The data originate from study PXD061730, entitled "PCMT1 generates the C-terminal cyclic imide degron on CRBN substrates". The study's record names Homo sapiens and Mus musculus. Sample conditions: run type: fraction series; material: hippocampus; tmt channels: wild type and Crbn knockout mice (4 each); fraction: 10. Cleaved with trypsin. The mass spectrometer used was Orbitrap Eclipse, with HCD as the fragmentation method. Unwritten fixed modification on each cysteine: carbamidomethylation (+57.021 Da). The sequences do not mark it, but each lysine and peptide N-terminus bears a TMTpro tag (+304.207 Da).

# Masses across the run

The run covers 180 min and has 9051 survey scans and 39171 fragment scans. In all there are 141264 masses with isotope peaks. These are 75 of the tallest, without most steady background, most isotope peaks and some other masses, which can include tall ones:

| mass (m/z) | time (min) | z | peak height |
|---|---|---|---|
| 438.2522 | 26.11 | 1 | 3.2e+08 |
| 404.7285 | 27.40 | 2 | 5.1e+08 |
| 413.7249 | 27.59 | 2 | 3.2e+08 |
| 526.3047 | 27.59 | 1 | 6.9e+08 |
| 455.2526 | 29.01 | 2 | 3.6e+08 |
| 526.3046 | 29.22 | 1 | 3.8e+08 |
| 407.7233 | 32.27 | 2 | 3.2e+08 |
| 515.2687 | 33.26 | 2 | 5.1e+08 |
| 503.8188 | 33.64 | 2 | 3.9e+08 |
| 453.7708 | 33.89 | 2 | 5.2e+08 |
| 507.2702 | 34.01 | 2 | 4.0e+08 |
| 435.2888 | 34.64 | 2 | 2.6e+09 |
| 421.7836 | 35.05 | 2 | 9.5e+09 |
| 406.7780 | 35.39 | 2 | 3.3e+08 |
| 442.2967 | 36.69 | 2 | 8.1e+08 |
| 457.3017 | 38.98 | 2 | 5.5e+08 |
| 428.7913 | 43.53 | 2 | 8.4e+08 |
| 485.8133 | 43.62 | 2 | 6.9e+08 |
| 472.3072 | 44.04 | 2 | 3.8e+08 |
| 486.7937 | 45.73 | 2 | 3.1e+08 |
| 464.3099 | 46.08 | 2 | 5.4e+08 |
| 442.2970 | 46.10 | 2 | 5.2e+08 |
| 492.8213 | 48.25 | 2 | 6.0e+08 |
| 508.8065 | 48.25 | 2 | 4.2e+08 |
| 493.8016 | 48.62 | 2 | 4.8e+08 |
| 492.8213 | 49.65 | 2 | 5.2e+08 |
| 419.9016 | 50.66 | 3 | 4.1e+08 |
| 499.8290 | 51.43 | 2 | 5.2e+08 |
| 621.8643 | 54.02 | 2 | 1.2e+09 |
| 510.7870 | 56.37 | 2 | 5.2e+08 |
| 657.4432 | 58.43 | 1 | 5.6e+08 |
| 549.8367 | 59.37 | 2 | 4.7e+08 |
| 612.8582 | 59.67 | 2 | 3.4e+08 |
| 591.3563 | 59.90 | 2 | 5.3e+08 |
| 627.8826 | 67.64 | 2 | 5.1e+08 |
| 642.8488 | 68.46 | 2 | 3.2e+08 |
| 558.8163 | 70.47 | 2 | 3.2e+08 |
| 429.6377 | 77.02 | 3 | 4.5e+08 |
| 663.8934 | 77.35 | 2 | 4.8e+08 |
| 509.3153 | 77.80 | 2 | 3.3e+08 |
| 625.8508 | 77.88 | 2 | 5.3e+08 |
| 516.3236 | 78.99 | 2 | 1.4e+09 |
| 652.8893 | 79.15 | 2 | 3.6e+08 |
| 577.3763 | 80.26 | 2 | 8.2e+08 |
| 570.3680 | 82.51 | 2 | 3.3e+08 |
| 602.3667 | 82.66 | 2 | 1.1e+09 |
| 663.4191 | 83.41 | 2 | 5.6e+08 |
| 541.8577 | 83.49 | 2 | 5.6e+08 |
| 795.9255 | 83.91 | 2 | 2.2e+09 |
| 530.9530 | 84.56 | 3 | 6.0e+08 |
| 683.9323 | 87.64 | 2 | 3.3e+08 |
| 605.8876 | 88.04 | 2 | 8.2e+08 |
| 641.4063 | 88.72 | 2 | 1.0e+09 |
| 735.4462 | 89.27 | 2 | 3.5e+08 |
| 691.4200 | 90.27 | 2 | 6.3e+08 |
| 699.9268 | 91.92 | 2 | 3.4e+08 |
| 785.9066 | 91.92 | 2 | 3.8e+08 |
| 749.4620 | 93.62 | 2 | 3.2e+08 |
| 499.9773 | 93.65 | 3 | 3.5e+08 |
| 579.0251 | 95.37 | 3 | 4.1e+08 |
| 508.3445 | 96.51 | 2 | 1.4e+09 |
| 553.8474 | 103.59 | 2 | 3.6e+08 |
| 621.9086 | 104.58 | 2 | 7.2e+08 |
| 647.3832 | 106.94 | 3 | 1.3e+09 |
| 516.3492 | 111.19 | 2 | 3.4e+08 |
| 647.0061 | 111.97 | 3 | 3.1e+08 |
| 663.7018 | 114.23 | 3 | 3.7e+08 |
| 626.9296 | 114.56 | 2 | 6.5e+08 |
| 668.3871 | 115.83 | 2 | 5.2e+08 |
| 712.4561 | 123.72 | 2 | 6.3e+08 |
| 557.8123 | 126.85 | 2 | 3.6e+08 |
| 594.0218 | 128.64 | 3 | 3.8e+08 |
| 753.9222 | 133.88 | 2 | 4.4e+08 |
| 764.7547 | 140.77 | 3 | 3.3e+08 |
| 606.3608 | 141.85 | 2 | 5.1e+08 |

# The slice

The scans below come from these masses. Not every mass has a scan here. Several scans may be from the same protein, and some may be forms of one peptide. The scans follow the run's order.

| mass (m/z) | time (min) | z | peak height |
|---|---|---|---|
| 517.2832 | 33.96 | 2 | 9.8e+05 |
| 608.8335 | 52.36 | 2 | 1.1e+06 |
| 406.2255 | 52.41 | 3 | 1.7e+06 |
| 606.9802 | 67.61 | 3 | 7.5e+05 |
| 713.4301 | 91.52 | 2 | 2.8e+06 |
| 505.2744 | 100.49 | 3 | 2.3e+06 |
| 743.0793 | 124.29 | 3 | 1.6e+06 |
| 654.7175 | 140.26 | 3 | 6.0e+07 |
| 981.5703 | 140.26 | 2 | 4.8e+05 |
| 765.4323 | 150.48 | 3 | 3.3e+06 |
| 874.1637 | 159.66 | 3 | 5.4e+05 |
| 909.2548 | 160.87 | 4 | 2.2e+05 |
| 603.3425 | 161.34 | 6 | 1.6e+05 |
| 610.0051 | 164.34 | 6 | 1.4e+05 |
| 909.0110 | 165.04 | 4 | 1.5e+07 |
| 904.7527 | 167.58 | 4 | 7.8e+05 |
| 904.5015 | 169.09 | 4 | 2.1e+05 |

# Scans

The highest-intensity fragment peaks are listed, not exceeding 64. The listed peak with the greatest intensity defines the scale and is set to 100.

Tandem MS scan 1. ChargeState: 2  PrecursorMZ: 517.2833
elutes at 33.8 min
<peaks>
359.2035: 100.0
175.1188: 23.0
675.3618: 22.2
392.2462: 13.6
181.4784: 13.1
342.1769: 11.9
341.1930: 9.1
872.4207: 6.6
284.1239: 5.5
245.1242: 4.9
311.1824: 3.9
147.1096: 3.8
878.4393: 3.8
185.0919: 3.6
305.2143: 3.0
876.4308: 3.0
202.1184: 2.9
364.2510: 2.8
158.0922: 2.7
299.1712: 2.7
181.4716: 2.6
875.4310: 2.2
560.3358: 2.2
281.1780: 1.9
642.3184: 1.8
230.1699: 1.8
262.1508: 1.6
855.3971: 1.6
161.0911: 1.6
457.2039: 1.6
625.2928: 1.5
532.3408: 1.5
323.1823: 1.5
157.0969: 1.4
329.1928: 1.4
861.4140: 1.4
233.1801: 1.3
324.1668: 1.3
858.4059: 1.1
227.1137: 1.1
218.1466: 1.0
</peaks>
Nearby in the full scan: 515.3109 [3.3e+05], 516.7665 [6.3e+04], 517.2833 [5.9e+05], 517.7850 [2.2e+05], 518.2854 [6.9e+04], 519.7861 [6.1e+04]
Marked peaks: y1 175.1188; y2 262.1508; y3 359.2035; y6 642.3184; b1 392.2462; b3 560.3358; b4 675.3618; y1-NH3 158.0922; y2-NH3 245.1242; y3-H2O 341.1930; y3-NH3 342.1769; y4-NH3 457.2039; y6-NH3 625.2928; a1 364.2510; a3 532.3408; int. PS-CO 157.0969; int. PS 185.0919; int. PAD 284.1239; tag ion 305.2143
Peptide: SPADPSR
Est. probability: 90%
From: Gamma-enolase (Eno2, P17183)

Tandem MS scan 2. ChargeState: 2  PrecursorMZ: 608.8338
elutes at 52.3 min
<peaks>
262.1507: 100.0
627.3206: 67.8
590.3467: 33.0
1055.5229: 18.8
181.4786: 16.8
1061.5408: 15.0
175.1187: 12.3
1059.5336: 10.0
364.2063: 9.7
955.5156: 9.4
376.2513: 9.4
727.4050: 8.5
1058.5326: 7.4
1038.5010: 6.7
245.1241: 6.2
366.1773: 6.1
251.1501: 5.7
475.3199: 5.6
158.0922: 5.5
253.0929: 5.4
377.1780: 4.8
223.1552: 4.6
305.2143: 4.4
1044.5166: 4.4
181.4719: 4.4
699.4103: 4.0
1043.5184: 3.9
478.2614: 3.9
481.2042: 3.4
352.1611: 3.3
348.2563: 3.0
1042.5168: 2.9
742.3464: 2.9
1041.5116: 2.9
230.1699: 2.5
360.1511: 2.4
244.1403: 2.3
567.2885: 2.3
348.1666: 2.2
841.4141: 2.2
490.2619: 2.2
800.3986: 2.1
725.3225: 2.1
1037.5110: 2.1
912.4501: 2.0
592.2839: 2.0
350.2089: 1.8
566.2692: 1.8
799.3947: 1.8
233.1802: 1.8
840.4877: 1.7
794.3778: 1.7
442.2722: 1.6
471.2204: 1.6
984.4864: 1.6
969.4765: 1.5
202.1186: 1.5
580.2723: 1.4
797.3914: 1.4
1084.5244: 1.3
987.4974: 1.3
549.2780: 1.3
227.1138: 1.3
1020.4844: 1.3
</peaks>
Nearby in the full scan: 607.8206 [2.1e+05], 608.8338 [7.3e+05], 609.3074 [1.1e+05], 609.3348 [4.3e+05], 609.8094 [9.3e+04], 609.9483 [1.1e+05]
Marked peaks: y1 175.1187; y2 262.1507; y3 377.1780; y4 490.2619; y5 627.3206; y6 742.3464; y7 841.4141; b1 376.2513; b2 475.3199; b3 590.3467; b4 727.4050; b4²⁺ 364.2063; b5 840.4877; b6 955.5156; b6²⁺ 478.2614; y1-NH3 158.0922; y2-H2O 244.1403; y2-NH3 245.1241; y3-NH3 360.1511; y6-NH3 725.3225; a1 348.2563; a4 699.4103; int. HI-CO 223.1552; int. HI 251.1501; int. DH 253.0929; int. VDH 352.1611; int. DHI 366.1773; int. DHIN(+0.98) 481.2042; tag ion 305.2143
Peptide: AVDHIN(+0.98)SR
Est. probability: 99%
From: Gamma-enolase (Eno2, P17183)

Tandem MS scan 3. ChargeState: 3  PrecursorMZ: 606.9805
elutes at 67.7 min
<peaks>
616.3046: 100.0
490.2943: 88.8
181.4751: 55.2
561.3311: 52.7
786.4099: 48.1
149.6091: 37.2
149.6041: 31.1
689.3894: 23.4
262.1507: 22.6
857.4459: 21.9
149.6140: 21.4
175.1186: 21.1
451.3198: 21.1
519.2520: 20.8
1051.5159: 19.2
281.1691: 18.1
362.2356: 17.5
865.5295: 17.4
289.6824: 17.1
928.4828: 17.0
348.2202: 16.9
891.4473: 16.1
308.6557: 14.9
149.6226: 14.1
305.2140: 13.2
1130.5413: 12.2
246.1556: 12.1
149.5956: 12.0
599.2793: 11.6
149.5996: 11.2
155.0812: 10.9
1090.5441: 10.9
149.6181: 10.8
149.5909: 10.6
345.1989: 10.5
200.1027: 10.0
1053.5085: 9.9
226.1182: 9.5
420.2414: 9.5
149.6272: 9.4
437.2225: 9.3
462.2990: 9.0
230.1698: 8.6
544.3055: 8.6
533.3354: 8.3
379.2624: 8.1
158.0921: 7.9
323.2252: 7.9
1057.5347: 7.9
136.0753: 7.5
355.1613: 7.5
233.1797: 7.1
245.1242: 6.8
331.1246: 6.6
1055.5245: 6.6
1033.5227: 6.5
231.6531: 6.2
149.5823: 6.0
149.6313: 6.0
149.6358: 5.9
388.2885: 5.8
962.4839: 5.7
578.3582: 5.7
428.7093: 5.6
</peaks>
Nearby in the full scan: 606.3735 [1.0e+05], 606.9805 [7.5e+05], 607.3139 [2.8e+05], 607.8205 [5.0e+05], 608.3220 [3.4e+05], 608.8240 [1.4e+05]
Marked peaks: y1 175.1186; y2 262.1507; y5 519.2520; y6 616.3046; y6²⁺ 308.6557; y8 786.4099; y9 857.4459; y10 928.4828; y12 1130.5413; b1 362.2356; b2 490.2943; b3 561.3311; b4 689.3894; b6 891.4473; b7 962.4839; b8 1033.5227; b9 1090.5441; y1-NH3 158.0921; y2-NH3 245.1242; y6-NH3 599.2793; b3-NH3 544.3055; a2 462.2990; a3 533.3354; int. PG 155.0812; int. QA 200.1027; int. PGA 226.1182; int. QSD 331.1246; int. PGAE 355.1613; tag ion 305.2140
Peptide: GQAQSDAAGLPGAESR
Est. probability: 99%
From: Membrane protein FAM174A (Fam174a, Q9D3L0)

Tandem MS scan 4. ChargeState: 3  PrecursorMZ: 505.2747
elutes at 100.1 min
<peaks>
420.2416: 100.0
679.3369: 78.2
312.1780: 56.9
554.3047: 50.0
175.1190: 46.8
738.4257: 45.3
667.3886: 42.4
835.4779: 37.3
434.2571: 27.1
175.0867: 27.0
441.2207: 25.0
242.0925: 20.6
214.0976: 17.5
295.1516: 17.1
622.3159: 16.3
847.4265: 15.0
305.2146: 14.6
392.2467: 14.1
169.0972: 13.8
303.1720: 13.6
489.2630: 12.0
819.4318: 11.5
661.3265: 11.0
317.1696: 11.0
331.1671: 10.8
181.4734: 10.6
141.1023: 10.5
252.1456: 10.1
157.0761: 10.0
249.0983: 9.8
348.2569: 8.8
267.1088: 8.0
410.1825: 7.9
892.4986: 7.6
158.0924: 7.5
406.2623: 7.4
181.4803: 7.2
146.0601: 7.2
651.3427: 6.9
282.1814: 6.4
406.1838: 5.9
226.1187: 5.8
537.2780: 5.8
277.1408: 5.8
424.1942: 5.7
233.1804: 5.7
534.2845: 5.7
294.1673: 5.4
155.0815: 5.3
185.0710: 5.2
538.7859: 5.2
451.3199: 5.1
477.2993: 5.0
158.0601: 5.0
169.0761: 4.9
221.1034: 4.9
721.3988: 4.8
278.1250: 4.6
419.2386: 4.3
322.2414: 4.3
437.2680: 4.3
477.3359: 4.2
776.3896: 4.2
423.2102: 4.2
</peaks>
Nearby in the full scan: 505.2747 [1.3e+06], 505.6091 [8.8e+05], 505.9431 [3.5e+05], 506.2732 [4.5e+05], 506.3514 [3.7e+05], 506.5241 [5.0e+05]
Marked peaks: y1 175.1190; y2 312.1780; y3 441.2207; y4 554.3047; y5 667.3886; y6 738.4257; y7 835.4779; y8 892.4986; b1 420.2416; b2 622.3159; b3 679.3369; b4 776.3896; b5 847.4265; y1-NH3 158.0924; y2-H2O 294.1673; y2-NH3 295.1516; y3-H2O 423.2102; y3-NH3 424.1942; y4-NH3 537.2780; y6-NH3 721.3988; y9-H2O²⁺ 538.7859; b3-H2O 661.3265; a1 392.2467; a3 651.3427; a5 819.4318; int. PA-CO 141.1023; int. GP 155.0815; int. PA 169.0972; int. GPA 226.1187; int. EH-H2O 249.0983; int. EH 267.1088; int. PAL 282.1814; tag ion 305.2146
Peptide: DW(+15.99)GPALLEHR
Est. probability: 90%
From: Sodium- and chloride-dependent glycine transporter 1 (Slc6a9, P28571)

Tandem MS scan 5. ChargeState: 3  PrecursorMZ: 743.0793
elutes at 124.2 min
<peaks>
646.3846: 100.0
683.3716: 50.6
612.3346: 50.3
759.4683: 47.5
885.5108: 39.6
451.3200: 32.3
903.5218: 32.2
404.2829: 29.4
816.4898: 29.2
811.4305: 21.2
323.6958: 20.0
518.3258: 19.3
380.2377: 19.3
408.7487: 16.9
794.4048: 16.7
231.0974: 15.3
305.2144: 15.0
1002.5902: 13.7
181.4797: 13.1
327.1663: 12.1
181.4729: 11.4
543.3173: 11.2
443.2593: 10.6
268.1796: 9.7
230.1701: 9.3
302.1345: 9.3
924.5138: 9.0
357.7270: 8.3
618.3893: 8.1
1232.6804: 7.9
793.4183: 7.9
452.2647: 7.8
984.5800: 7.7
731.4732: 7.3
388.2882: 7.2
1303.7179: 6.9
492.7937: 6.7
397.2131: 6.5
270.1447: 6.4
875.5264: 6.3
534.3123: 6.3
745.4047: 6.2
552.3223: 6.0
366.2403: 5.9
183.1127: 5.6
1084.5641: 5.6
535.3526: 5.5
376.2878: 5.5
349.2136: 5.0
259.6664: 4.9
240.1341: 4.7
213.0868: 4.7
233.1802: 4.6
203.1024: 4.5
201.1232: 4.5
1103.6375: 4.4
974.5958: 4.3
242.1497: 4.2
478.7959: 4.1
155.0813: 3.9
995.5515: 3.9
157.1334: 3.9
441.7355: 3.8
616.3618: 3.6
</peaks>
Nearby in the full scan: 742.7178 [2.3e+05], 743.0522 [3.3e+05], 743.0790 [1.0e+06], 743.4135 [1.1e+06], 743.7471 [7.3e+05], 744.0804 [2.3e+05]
Marked peaks: nothing assigned
Peptide: not identified

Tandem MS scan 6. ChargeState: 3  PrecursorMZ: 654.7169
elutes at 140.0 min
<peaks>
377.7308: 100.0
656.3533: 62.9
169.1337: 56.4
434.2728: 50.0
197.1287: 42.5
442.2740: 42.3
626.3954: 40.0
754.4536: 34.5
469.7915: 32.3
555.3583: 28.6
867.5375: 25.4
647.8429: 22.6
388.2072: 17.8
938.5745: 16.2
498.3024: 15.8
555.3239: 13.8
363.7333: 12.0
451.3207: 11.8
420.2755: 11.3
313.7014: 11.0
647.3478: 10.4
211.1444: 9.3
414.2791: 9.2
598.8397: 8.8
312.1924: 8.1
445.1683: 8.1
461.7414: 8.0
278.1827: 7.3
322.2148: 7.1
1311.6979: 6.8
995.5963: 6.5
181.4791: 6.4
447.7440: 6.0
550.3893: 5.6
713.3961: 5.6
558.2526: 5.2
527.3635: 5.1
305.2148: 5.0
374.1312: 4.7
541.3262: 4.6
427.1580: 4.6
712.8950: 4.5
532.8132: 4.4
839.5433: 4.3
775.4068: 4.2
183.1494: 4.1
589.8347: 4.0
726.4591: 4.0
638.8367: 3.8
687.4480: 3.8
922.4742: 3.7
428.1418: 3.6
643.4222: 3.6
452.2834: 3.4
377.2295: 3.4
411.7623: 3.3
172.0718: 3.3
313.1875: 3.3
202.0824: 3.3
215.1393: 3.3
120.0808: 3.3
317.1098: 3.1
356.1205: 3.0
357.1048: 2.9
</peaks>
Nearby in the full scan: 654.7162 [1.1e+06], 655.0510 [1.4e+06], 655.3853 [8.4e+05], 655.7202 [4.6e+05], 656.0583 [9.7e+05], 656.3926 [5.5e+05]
Marked peaks: y2 215.1393; y3 312.1924; b1 442.2740; b2 555.3583; b2²⁺ 278.1827; b3 626.3954; b3²⁺ 313.7014; b4 754.4536; b4²⁺ 377.7308; b5 867.5375; b5²⁺ 434.2728; b6 938.5745; b6²⁺ 469.7915; b7 995.5963; b7²⁺ 498.3024; b8²⁺ 555.3239; b9²⁺ 598.8397; b10 1311.6979; b10²⁺ 656.3533; b11²⁺ 712.8950; y2-H2O 197.1287; b9-H2O²⁺ 589.8347; b10-H2O²⁺ 647.3478; b10-NH3²⁺ 647.8429; a1 414.2791; a2 527.3635; a4 726.4591; a5 839.5433; int. GN 172.0718; int. LP-CO 183.1494; int. NS 202.0824; int. LP 211.1444; int. IAQ 313.1875; int. NSD 317.1098; int. GNSD 374.1312; tag ion 305.2148; b11²⁺ 13C 713.3961
Peptide: HIAQLAGNSDLILPVP
Est. probability: 99%
From: Gamma-enolase (Eno2, P17183)

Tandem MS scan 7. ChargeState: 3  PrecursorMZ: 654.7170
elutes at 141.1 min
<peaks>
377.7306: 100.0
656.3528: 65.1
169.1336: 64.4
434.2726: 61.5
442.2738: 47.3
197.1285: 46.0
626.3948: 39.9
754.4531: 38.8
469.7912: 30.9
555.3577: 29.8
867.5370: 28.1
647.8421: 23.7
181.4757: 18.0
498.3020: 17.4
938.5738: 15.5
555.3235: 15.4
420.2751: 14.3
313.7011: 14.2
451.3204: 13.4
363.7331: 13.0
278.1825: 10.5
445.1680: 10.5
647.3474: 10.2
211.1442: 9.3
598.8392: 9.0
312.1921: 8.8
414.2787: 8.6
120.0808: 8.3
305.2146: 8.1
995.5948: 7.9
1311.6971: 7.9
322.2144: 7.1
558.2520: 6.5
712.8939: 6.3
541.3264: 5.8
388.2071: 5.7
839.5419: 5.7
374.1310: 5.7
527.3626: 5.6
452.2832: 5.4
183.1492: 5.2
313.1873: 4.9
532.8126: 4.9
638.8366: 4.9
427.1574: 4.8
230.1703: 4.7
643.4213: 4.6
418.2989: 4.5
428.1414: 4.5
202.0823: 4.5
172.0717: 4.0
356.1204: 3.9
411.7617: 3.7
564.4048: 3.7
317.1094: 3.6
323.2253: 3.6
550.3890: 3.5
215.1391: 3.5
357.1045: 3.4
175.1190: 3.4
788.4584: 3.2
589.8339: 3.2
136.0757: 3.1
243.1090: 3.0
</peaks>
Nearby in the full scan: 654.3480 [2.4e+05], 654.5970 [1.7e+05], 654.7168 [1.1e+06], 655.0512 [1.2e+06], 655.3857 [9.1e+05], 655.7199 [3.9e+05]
Same precursor as scan 6. The peaks in common include scan 6's b7²⁺, b8²⁺, b9²⁺, b10, b10²⁺, b11²⁺, y2 and y3.
Marked peaks: y2 215.1391; y3 312.1921; b1 442.2738; b2 555.3577; b2²⁺ 278.1825; b3 626.3948; b3²⁺ 313.7011; b4 754.4531; b4²⁺ 377.7306; b5 867.5370; b5²⁺ 434.2726; b6 938.5738; b6²⁺ 469.7912; b7 995.5948; b7²⁺ 498.3020; b8²⁺ 555.3235; b9²⁺ 598.8392; b10 1311.6971; b10²⁺ 656.3528; b11²⁺ 712.8939; y2-H2O 197.1285; b9-H2O²⁺ 589.8339; b10-H2O²⁺ 647.3474; b10-NH3²⁺ 647.8421; a1 414.2787; a2 527.3626; a5 839.5419; int. GN 172.0717; int. LP-CO 183.1492; int. NS 202.0823; int. LP 211.1442; int. AGN 243.1090; int. IAQ 313.1873; int. NSD 317.1094; int. GNSD 374.1310; tag ion 305.2146
Peptide: HIAQLAGNSDLILPVP
Est. probability: 99%
From: Gamma-enolase (Eno2, P17183)

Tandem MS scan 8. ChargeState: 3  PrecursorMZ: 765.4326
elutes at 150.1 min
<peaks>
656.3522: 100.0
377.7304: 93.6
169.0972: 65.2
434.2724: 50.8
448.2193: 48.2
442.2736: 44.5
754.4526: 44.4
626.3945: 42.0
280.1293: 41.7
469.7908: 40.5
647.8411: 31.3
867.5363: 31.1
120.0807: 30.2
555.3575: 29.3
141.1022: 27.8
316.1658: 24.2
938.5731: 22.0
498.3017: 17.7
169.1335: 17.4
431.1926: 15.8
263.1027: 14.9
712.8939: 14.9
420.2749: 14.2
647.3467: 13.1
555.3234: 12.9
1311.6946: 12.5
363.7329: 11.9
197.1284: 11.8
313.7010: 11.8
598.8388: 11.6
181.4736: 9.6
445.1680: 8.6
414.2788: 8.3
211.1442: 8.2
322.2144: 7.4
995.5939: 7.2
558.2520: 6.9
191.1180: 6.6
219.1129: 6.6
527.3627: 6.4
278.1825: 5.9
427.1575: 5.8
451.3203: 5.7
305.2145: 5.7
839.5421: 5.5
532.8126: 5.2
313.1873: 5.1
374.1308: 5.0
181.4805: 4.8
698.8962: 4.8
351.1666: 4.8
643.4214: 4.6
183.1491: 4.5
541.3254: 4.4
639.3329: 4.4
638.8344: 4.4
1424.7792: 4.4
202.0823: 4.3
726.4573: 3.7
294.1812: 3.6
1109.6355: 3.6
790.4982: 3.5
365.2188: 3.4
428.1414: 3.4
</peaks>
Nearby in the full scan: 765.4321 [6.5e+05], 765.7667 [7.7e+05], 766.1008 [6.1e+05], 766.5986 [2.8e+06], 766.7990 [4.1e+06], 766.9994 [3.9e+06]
Against scan 7, this peptide measures about 332.15 Da heavier. The peaks in common include scan 7's b6²⁺, b7, b7²⁺, b8²⁺, b9²⁺, b10, b10²⁺ and b11²⁺.
Marked peaks: y2 280.1293; y3 351.1666; y4 448.2193; b1 442.2736; b2 555.3575; b2²⁺ 278.1825; b3 626.3945; b3²⁺ 313.7010; b4 754.4526; b4²⁺ 377.7304; b5 867.5363; b5²⁺ 434.2724; b6 938.5731; b6²⁺ 469.7908; b7 995.5939; b7²⁺ 498.3017; b8 1109.6355; b8²⁺ 555.3234; b9²⁺ 598.8388; b10 1311.6946; b10²⁺ 656.3522; b11 1424.7792; b11²⁺ 712.8939; y2-NH3 263.1027; y4-NH3 431.1926; b10-H2O²⁺ 647.3467; b10-NH3²⁺ 647.8411; a1 414.2788; a2 527.3627; a4 726.4573; a5 839.5421; int. PA-CO 141.1022; int. PA 169.0972; int. PV-CO 169.1335; int. LP-CO 183.1491; int. AF-CO 191.1180; int. PV 197.1284; int. NS 202.0823; int. LP 211.1442; int. AF 219.1129; int. PVP 294.1812; int. IAQ 313.1873; int. PAF 316.1658; int. PVPA 365.2188; int. GNSD 374.1308; Imm-F 120.0807; tag ion 305.2145
Peptide: HIAQLAGNSDLILPVPAFN
Est. probability: 99%
From: Gamma-enolase (Eno2, P17183)

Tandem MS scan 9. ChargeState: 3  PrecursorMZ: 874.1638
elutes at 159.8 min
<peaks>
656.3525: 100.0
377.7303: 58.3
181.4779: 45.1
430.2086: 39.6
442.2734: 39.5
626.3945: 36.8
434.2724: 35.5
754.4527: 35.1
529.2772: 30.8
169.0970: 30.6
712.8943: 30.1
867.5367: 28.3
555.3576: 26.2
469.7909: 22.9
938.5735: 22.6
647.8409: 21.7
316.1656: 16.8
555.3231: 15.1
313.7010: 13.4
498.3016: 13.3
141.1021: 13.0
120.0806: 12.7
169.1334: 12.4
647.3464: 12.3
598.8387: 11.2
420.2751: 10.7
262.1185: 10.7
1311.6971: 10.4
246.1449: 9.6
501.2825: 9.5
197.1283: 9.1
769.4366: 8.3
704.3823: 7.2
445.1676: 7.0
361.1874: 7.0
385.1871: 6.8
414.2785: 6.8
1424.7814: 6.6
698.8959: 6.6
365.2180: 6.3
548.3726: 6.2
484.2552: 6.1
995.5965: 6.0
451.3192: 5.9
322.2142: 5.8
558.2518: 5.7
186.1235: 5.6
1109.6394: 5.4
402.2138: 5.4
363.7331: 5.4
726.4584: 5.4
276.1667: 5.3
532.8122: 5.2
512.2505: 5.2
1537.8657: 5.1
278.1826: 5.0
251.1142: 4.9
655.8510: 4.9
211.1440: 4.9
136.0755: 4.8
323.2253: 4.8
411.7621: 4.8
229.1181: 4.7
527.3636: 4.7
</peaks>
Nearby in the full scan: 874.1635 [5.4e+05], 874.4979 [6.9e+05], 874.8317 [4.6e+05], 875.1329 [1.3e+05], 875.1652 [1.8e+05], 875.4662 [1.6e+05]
Relative to scan 8, this peptide measures about 326.19 Da heavier. Shared peaks include scan 8's b7²⁺, b8, b8²⁺, b9²⁺, b10, b10²⁺, b11 and b11²⁺.
Marked peaks: y2 246.1449; b1 442.2734; b2 555.3576; b2²⁺ 278.1826; b3 626.3945; b3²⁺ 313.7010; b4 754.4527; b4²⁺ 377.7303; b5 867.5367; b5²⁺ 434.2724; b6 938.5735; b6²⁺ 469.7909; b7 995.5965; b7²⁺ 498.3016; b8 1109.6394; b8²⁺ 555.3231; b9²⁺ 598.8387; b10 1311.6971; b10²⁺ 656.3525; b11 1424.7814; b11²⁺ 712.8943; b12 1537.8657; b12²⁺ 769.4366; y2-NH3 229.1181; b10-H2O²⁺ 647.3464; b10-NH3²⁺ 647.8409; b11-NH3²⁺ 704.3823; a1 414.2785; a2 527.3636; a4 726.4584; int. PA-CO 141.1021; int. PA 169.0970; int. PV-CO 169.1334; int. PV 197.1283; int. LP 211.1440; int. FN 262.1185; int. PAF 316.1656; int. FNV 361.1874; int. PVPA 365.2180; int. PAFN 430.2086; int. PAFNV 529.2772; Imm-F 120.0806
Peptide: HIAQLAGNSDLILPVPAFNVIN
Est. probability: 99%
From: Gamma-enolase (Eno2, P17183)

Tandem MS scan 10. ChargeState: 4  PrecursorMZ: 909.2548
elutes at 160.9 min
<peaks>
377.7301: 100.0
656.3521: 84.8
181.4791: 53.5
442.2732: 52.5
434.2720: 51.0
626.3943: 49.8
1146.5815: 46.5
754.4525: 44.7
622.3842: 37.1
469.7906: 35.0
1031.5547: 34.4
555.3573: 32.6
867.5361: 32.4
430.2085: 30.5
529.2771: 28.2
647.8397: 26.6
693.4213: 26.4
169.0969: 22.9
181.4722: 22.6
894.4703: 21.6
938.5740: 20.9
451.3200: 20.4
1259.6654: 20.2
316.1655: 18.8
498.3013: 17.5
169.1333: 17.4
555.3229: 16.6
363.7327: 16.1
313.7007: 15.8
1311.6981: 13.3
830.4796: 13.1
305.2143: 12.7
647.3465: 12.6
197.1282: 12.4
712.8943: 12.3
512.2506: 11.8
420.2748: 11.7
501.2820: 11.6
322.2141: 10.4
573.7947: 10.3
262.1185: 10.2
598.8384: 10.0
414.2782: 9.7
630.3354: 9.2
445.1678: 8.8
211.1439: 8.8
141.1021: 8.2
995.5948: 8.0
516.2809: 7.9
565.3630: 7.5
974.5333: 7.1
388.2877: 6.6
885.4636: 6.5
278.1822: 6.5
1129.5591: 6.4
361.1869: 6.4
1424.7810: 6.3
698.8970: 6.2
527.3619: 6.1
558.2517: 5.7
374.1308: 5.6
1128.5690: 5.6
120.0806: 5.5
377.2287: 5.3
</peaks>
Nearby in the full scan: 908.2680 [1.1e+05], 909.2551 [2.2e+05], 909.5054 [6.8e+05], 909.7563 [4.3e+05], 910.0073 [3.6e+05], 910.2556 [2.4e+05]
Compared with scan 9, this peptide measures about 1013.52 Da heavier. The peaks in common include that scan's b7, b7²⁺, b8²⁺, b9²⁺, b10, b10²⁺, b11 and b11²⁺. Moved by the same mass: scan 9's y2 to 1259.6654 (y10 here).
Marked peaks: y1 451.3200; y2 565.3630; y3 622.3842; y4 693.4213; y5 830.4796; y7 974.5333; y8 1031.5547; y8²⁺ 516.2809; y9 1146.5815; y9²⁺ 573.7947; y10 1259.6654; y10²⁺ 630.3354; y15²⁺ 894.4703; b1 442.2732; b2 555.3573; b2²⁺ 278.1822; b3 626.3943; b3²⁺ 313.7007; b4 754.4525; b4²⁺ 377.7301; b5 867.5361; b5²⁺ 434.2720; b6 938.5740; b6²⁺ 469.7906; b7 995.5948; b7²⁺ 498.3013; b8²⁺ 555.3229; b9²⁺ 598.8384; b10 1311.6981; b10²⁺ 656.3521; b11 1424.7810; b11²⁺ 712.8943; y9-H2O 1128.5690; y9-NH3 1129.5591; y15-H2O²⁺ 885.4636; b10-H2O²⁺ 647.3465; b10-NH3²⁺ 647.8397; a1 414.2782; a2 527.3619; int. PA-CO 141.1021; int. PA 169.0969; int. PV-CO 169.1333; int. PV 197.1282; int. LP 211.1439; int. FN 262.1185; int. PAF 316.1655; int. FNV 361.1869; int. GNSD 374.1308; int. PAFN 430.2085; int. PAFNV 529.2771; Imm-F 120.0806; tag ion 305.2143
Peptide: HIAQLAGNSDLILPVPAFNVIN(+0.98)GGSHAGNK
Est. probability: 99%
From: Gamma-enolase (Eno2, P17183)

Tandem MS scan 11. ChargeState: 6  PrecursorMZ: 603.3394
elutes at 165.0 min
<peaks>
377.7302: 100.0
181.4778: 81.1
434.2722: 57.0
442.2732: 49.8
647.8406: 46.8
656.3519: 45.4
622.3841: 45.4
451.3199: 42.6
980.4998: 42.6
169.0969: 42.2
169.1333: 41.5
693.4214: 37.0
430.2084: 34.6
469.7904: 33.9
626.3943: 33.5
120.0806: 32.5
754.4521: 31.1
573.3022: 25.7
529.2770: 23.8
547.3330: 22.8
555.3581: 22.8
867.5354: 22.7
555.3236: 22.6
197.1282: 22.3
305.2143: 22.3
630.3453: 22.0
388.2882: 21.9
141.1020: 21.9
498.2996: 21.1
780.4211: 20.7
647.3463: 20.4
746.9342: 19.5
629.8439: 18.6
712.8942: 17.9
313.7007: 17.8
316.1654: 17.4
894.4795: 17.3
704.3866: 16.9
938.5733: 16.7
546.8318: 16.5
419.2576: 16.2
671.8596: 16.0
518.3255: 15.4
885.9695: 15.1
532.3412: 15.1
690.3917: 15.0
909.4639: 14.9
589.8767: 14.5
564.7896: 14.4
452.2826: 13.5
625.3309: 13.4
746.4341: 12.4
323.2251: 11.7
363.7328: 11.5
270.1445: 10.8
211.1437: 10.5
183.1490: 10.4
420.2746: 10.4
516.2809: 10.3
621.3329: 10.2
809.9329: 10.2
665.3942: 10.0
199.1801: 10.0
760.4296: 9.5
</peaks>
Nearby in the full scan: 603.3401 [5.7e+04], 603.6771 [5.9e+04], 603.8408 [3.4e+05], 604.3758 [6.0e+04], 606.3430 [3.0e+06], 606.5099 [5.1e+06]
Marked peaks: nothing assigned
Peptide: no confident match

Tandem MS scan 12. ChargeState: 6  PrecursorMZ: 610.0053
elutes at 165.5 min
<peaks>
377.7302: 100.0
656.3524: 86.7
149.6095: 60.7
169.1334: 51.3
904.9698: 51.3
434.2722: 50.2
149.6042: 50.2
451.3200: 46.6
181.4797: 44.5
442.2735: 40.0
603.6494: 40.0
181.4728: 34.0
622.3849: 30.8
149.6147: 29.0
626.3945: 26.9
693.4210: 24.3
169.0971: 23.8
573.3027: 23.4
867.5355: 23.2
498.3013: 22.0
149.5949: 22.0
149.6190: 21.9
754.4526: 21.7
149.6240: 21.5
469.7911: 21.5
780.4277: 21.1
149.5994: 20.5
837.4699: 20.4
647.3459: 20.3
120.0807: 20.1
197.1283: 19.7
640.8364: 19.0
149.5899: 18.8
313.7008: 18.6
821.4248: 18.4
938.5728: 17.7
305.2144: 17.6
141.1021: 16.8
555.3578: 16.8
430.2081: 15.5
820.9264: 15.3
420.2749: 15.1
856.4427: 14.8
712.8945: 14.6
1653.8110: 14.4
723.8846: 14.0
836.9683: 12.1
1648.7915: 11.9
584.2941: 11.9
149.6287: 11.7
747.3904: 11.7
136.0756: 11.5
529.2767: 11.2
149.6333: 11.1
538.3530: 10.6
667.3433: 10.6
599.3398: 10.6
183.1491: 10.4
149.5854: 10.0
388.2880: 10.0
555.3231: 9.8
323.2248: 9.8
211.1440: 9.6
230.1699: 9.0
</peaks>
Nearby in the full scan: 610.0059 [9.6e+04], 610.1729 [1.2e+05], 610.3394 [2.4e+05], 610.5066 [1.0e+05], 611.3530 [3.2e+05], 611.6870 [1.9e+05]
Marked peaks: nothing assigned
Peptide: unidentified

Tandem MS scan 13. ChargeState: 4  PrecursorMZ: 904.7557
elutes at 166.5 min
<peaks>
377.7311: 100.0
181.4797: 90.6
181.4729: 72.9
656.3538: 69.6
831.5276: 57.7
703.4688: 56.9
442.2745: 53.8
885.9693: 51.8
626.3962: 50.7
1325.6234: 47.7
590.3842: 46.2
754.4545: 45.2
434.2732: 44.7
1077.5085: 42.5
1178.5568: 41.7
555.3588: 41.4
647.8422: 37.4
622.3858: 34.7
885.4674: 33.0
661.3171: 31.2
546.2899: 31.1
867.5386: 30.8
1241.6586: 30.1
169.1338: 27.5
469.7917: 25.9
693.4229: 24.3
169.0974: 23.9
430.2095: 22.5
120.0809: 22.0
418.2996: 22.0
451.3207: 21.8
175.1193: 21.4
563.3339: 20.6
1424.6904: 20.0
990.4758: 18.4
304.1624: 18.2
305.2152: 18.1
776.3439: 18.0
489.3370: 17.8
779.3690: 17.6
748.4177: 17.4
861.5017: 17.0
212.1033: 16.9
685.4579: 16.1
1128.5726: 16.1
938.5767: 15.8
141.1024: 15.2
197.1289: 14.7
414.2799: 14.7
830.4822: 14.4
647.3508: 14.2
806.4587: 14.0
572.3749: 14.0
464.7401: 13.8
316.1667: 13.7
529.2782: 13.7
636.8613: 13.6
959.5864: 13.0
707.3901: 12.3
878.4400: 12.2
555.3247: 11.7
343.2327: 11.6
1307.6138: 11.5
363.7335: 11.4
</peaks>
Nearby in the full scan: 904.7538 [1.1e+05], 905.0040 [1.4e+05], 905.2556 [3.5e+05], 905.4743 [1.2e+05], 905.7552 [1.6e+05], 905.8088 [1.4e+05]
Against scan 10, the neutral mass is about 18.00 Da lighter. Recurring here: that scan's b6, b6²⁺, b8²⁺, b10²⁺, y1, y3, y4 and y5. Shifted by that mass, divided by the ion's charge: scan 10's y9 to 1128.5726, y10 to 1241.6586, y15²⁺ to 885.4674.
Marked peaks: y1 451.3207; y3 622.3858; y4 693.4229; y5 830.4822; y9 1128.5726; y10 1241.6586; y15²⁺ 885.4674; b1 442.2745; b2 555.3588; b3 626.3962; b4 754.4545; b4²⁺ 377.7311; b5 867.5386; b5²⁺ 434.2732; b6 938.5767; b6²⁺ 469.7917; b8²⁺ 555.3247; b10²⁺ 656.3538; b10-H2O²⁺ 647.3508; b10-NH3²⁺ 647.8422; a1 414.2799; int. PA-CO 141.1024; int. PA 169.0974; int. PV-CO 169.1338; int. PV 197.1289; int. PAF 316.1667; int. PAFN 430.2095; int. PAFNV 529.2782; Imm-F 120.0809; tag ion 305.2152; y15²⁺ 13C 885.9693
Peptide: HIAQLAGNSDLILPVPAFNVIN(-17.03)GGSHAGNK
Est. probability: 65%
Could also be: HIAQLAGNSDLILPVPAFN(-17.03)VINGGSHAGNK - 5%
The fragments leave the site open.
From: Gamma-enolase (Eno2, P17183), if the peptide is right

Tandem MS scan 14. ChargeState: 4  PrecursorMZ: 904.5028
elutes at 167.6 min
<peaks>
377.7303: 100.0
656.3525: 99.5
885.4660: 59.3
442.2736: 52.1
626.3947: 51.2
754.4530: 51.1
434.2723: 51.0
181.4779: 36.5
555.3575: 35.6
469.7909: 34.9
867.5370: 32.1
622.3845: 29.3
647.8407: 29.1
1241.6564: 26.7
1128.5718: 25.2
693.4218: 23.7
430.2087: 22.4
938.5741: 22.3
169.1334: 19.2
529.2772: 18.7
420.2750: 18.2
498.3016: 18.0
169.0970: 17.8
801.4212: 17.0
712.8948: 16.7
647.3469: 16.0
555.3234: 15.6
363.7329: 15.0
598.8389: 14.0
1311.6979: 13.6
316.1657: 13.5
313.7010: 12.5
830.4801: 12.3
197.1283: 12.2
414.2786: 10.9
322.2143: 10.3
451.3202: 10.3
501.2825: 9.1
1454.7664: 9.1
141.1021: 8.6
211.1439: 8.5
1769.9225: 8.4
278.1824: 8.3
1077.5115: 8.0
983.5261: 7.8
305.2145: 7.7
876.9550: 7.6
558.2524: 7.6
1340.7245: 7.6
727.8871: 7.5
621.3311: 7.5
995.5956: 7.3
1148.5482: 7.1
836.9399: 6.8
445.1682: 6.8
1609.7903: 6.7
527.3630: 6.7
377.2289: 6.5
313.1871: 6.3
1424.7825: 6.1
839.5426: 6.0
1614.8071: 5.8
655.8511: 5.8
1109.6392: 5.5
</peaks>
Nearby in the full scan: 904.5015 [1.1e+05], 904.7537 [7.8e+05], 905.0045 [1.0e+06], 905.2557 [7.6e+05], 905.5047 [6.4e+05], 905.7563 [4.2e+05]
Marked peaks: nothing assigned
Peptide: not identified

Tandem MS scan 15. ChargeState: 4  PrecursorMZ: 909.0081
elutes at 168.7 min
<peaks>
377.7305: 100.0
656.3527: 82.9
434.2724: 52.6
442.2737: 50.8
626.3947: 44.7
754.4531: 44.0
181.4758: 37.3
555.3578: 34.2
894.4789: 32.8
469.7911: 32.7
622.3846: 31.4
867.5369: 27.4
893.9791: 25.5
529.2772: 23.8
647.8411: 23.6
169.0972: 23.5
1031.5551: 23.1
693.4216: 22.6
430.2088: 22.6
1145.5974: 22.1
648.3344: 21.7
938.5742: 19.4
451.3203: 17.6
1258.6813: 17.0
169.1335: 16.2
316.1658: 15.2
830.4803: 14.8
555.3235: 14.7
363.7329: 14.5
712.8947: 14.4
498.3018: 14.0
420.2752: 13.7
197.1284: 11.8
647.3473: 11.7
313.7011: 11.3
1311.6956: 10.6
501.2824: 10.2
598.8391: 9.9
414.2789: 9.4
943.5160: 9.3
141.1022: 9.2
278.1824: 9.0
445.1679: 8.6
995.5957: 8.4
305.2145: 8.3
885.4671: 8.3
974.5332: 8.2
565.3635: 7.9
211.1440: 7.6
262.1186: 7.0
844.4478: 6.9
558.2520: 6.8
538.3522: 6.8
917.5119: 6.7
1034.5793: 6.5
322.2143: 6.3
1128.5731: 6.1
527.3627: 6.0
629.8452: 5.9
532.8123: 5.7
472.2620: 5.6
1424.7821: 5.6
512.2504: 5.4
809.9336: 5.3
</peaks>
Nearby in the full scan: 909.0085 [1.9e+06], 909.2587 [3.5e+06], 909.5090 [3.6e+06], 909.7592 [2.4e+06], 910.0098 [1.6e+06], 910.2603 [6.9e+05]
Against scan 10, the neutral mass is about 0.99 Da lighter. Shared peaks include that scan's b11²⁺, y1, y2, y3, y4, y5, y7 and y8. Moved by the same mass, divided by the ion's charge: that scan's y9 to 1145.5974, y10 to 1258.6813, y10²⁺ to 629.8452, y15²⁺ to 893.9791.
Marked peaks: y1 451.3203; y2 565.3635; y3 622.3846; y4 693.4216; y5 830.4803; y6 917.5119; y7 974.5332; y8 1031.5551; y9 1145.5974; y10 1258.6813; y10²⁺ 629.8452; y13²⁺ 809.9336; y15²⁺ 893.9791; y16²⁺ 943.5160; b1 442.2737; b2 555.3578; b2²⁺ 278.1824; b3 626.3947; b3²⁺ 313.7011; b4 754.4531; b4²⁺ 377.7305; b5 867.5369; b5²⁺ 434.2724; b6 938.5742; b6²⁺ 469.7911; b7 995.5957; b7²⁺ 498.3018; b8²⁺ 555.3235; b9²⁺ 598.8391; b10 1311.6956; b10²⁺ 656.3527; b11 1424.7821; b11²⁺ 712.8947; y9-NH3 1128.5731; y15-NH3²⁺ 885.4671; b10-H2O²⁺ 647.3473; b10-NH3²⁺ 647.8411; a1 414.2789; a2 527.3627; int. PA-CO 141.1022; int. PA 169.0972; int. PV-CO 169.1335; int. PV 197.1284; int. LP 211.1440; int. FN 262.1186; int. PAF 316.1658; int. PAFN 430.2088; int. PAFNV 529.2772; tag ion 305.2145; y15²⁺ 13C 894.4789
Peptide: HIAQLAGNSDLILPVPAFNVINGGSHAGNK
Est. probability: 99%
From: Gamma-enolase (Eno2, P17183)

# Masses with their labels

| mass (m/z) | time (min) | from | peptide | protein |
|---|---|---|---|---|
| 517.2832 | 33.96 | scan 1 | SPADPSR | Eno2 |
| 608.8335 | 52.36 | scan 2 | AVDHIN(+0.98)SR | Eno2 |
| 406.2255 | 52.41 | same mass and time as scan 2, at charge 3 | AVDHIN(+0.98)SR | Eno2 |
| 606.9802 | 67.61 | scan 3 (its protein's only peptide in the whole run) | GQAQSDAAGLPGAESR | Fam174a (rests on one peptide) |
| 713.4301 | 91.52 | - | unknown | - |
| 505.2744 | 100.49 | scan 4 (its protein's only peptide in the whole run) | DW(+15.99)GPALLEHR | Slc6a9 (rests on one peptide) |
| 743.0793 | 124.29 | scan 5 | unknown | - |
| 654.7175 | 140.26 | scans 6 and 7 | HIAQLAGNSDLILPVP | Eno2 |
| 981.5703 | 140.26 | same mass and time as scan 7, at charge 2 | HIAQLAGNSDLILPVP | Eno2 |
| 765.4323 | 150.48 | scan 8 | HIAQLAGNSDLILPVPAFN | Eno2 |
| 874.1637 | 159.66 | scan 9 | HIAQLAGNSDLILPVPAFNVIN | Eno2 |
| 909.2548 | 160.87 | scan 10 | HIAQLAGNSDLILPVPAFNVIN(+0.98)GGSHAGNK | Eno2 |
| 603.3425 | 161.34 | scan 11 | unknown | - |
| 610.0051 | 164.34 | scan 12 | unknown | - |
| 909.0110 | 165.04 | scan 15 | HIAQLAGNSDLILPVPAFNVINGGSHAGNK | Eno2 |
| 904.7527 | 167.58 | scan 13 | HIAQLAGNSDLILPVPAFNVIN(-17.03)GGSHAGNK (uncertain) | Eno2, if the peptide is right |
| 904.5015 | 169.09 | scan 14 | unknown | - |

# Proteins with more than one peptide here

- Scans 1, 2, 6, 7, 8, 9, 10 and 15: 6 peptides of Gamma-enolase (Eno2, P17183). These scans cover residues 65-72, 133-162 and 263-269 of its 434 residues. Scan 13 may belong here too.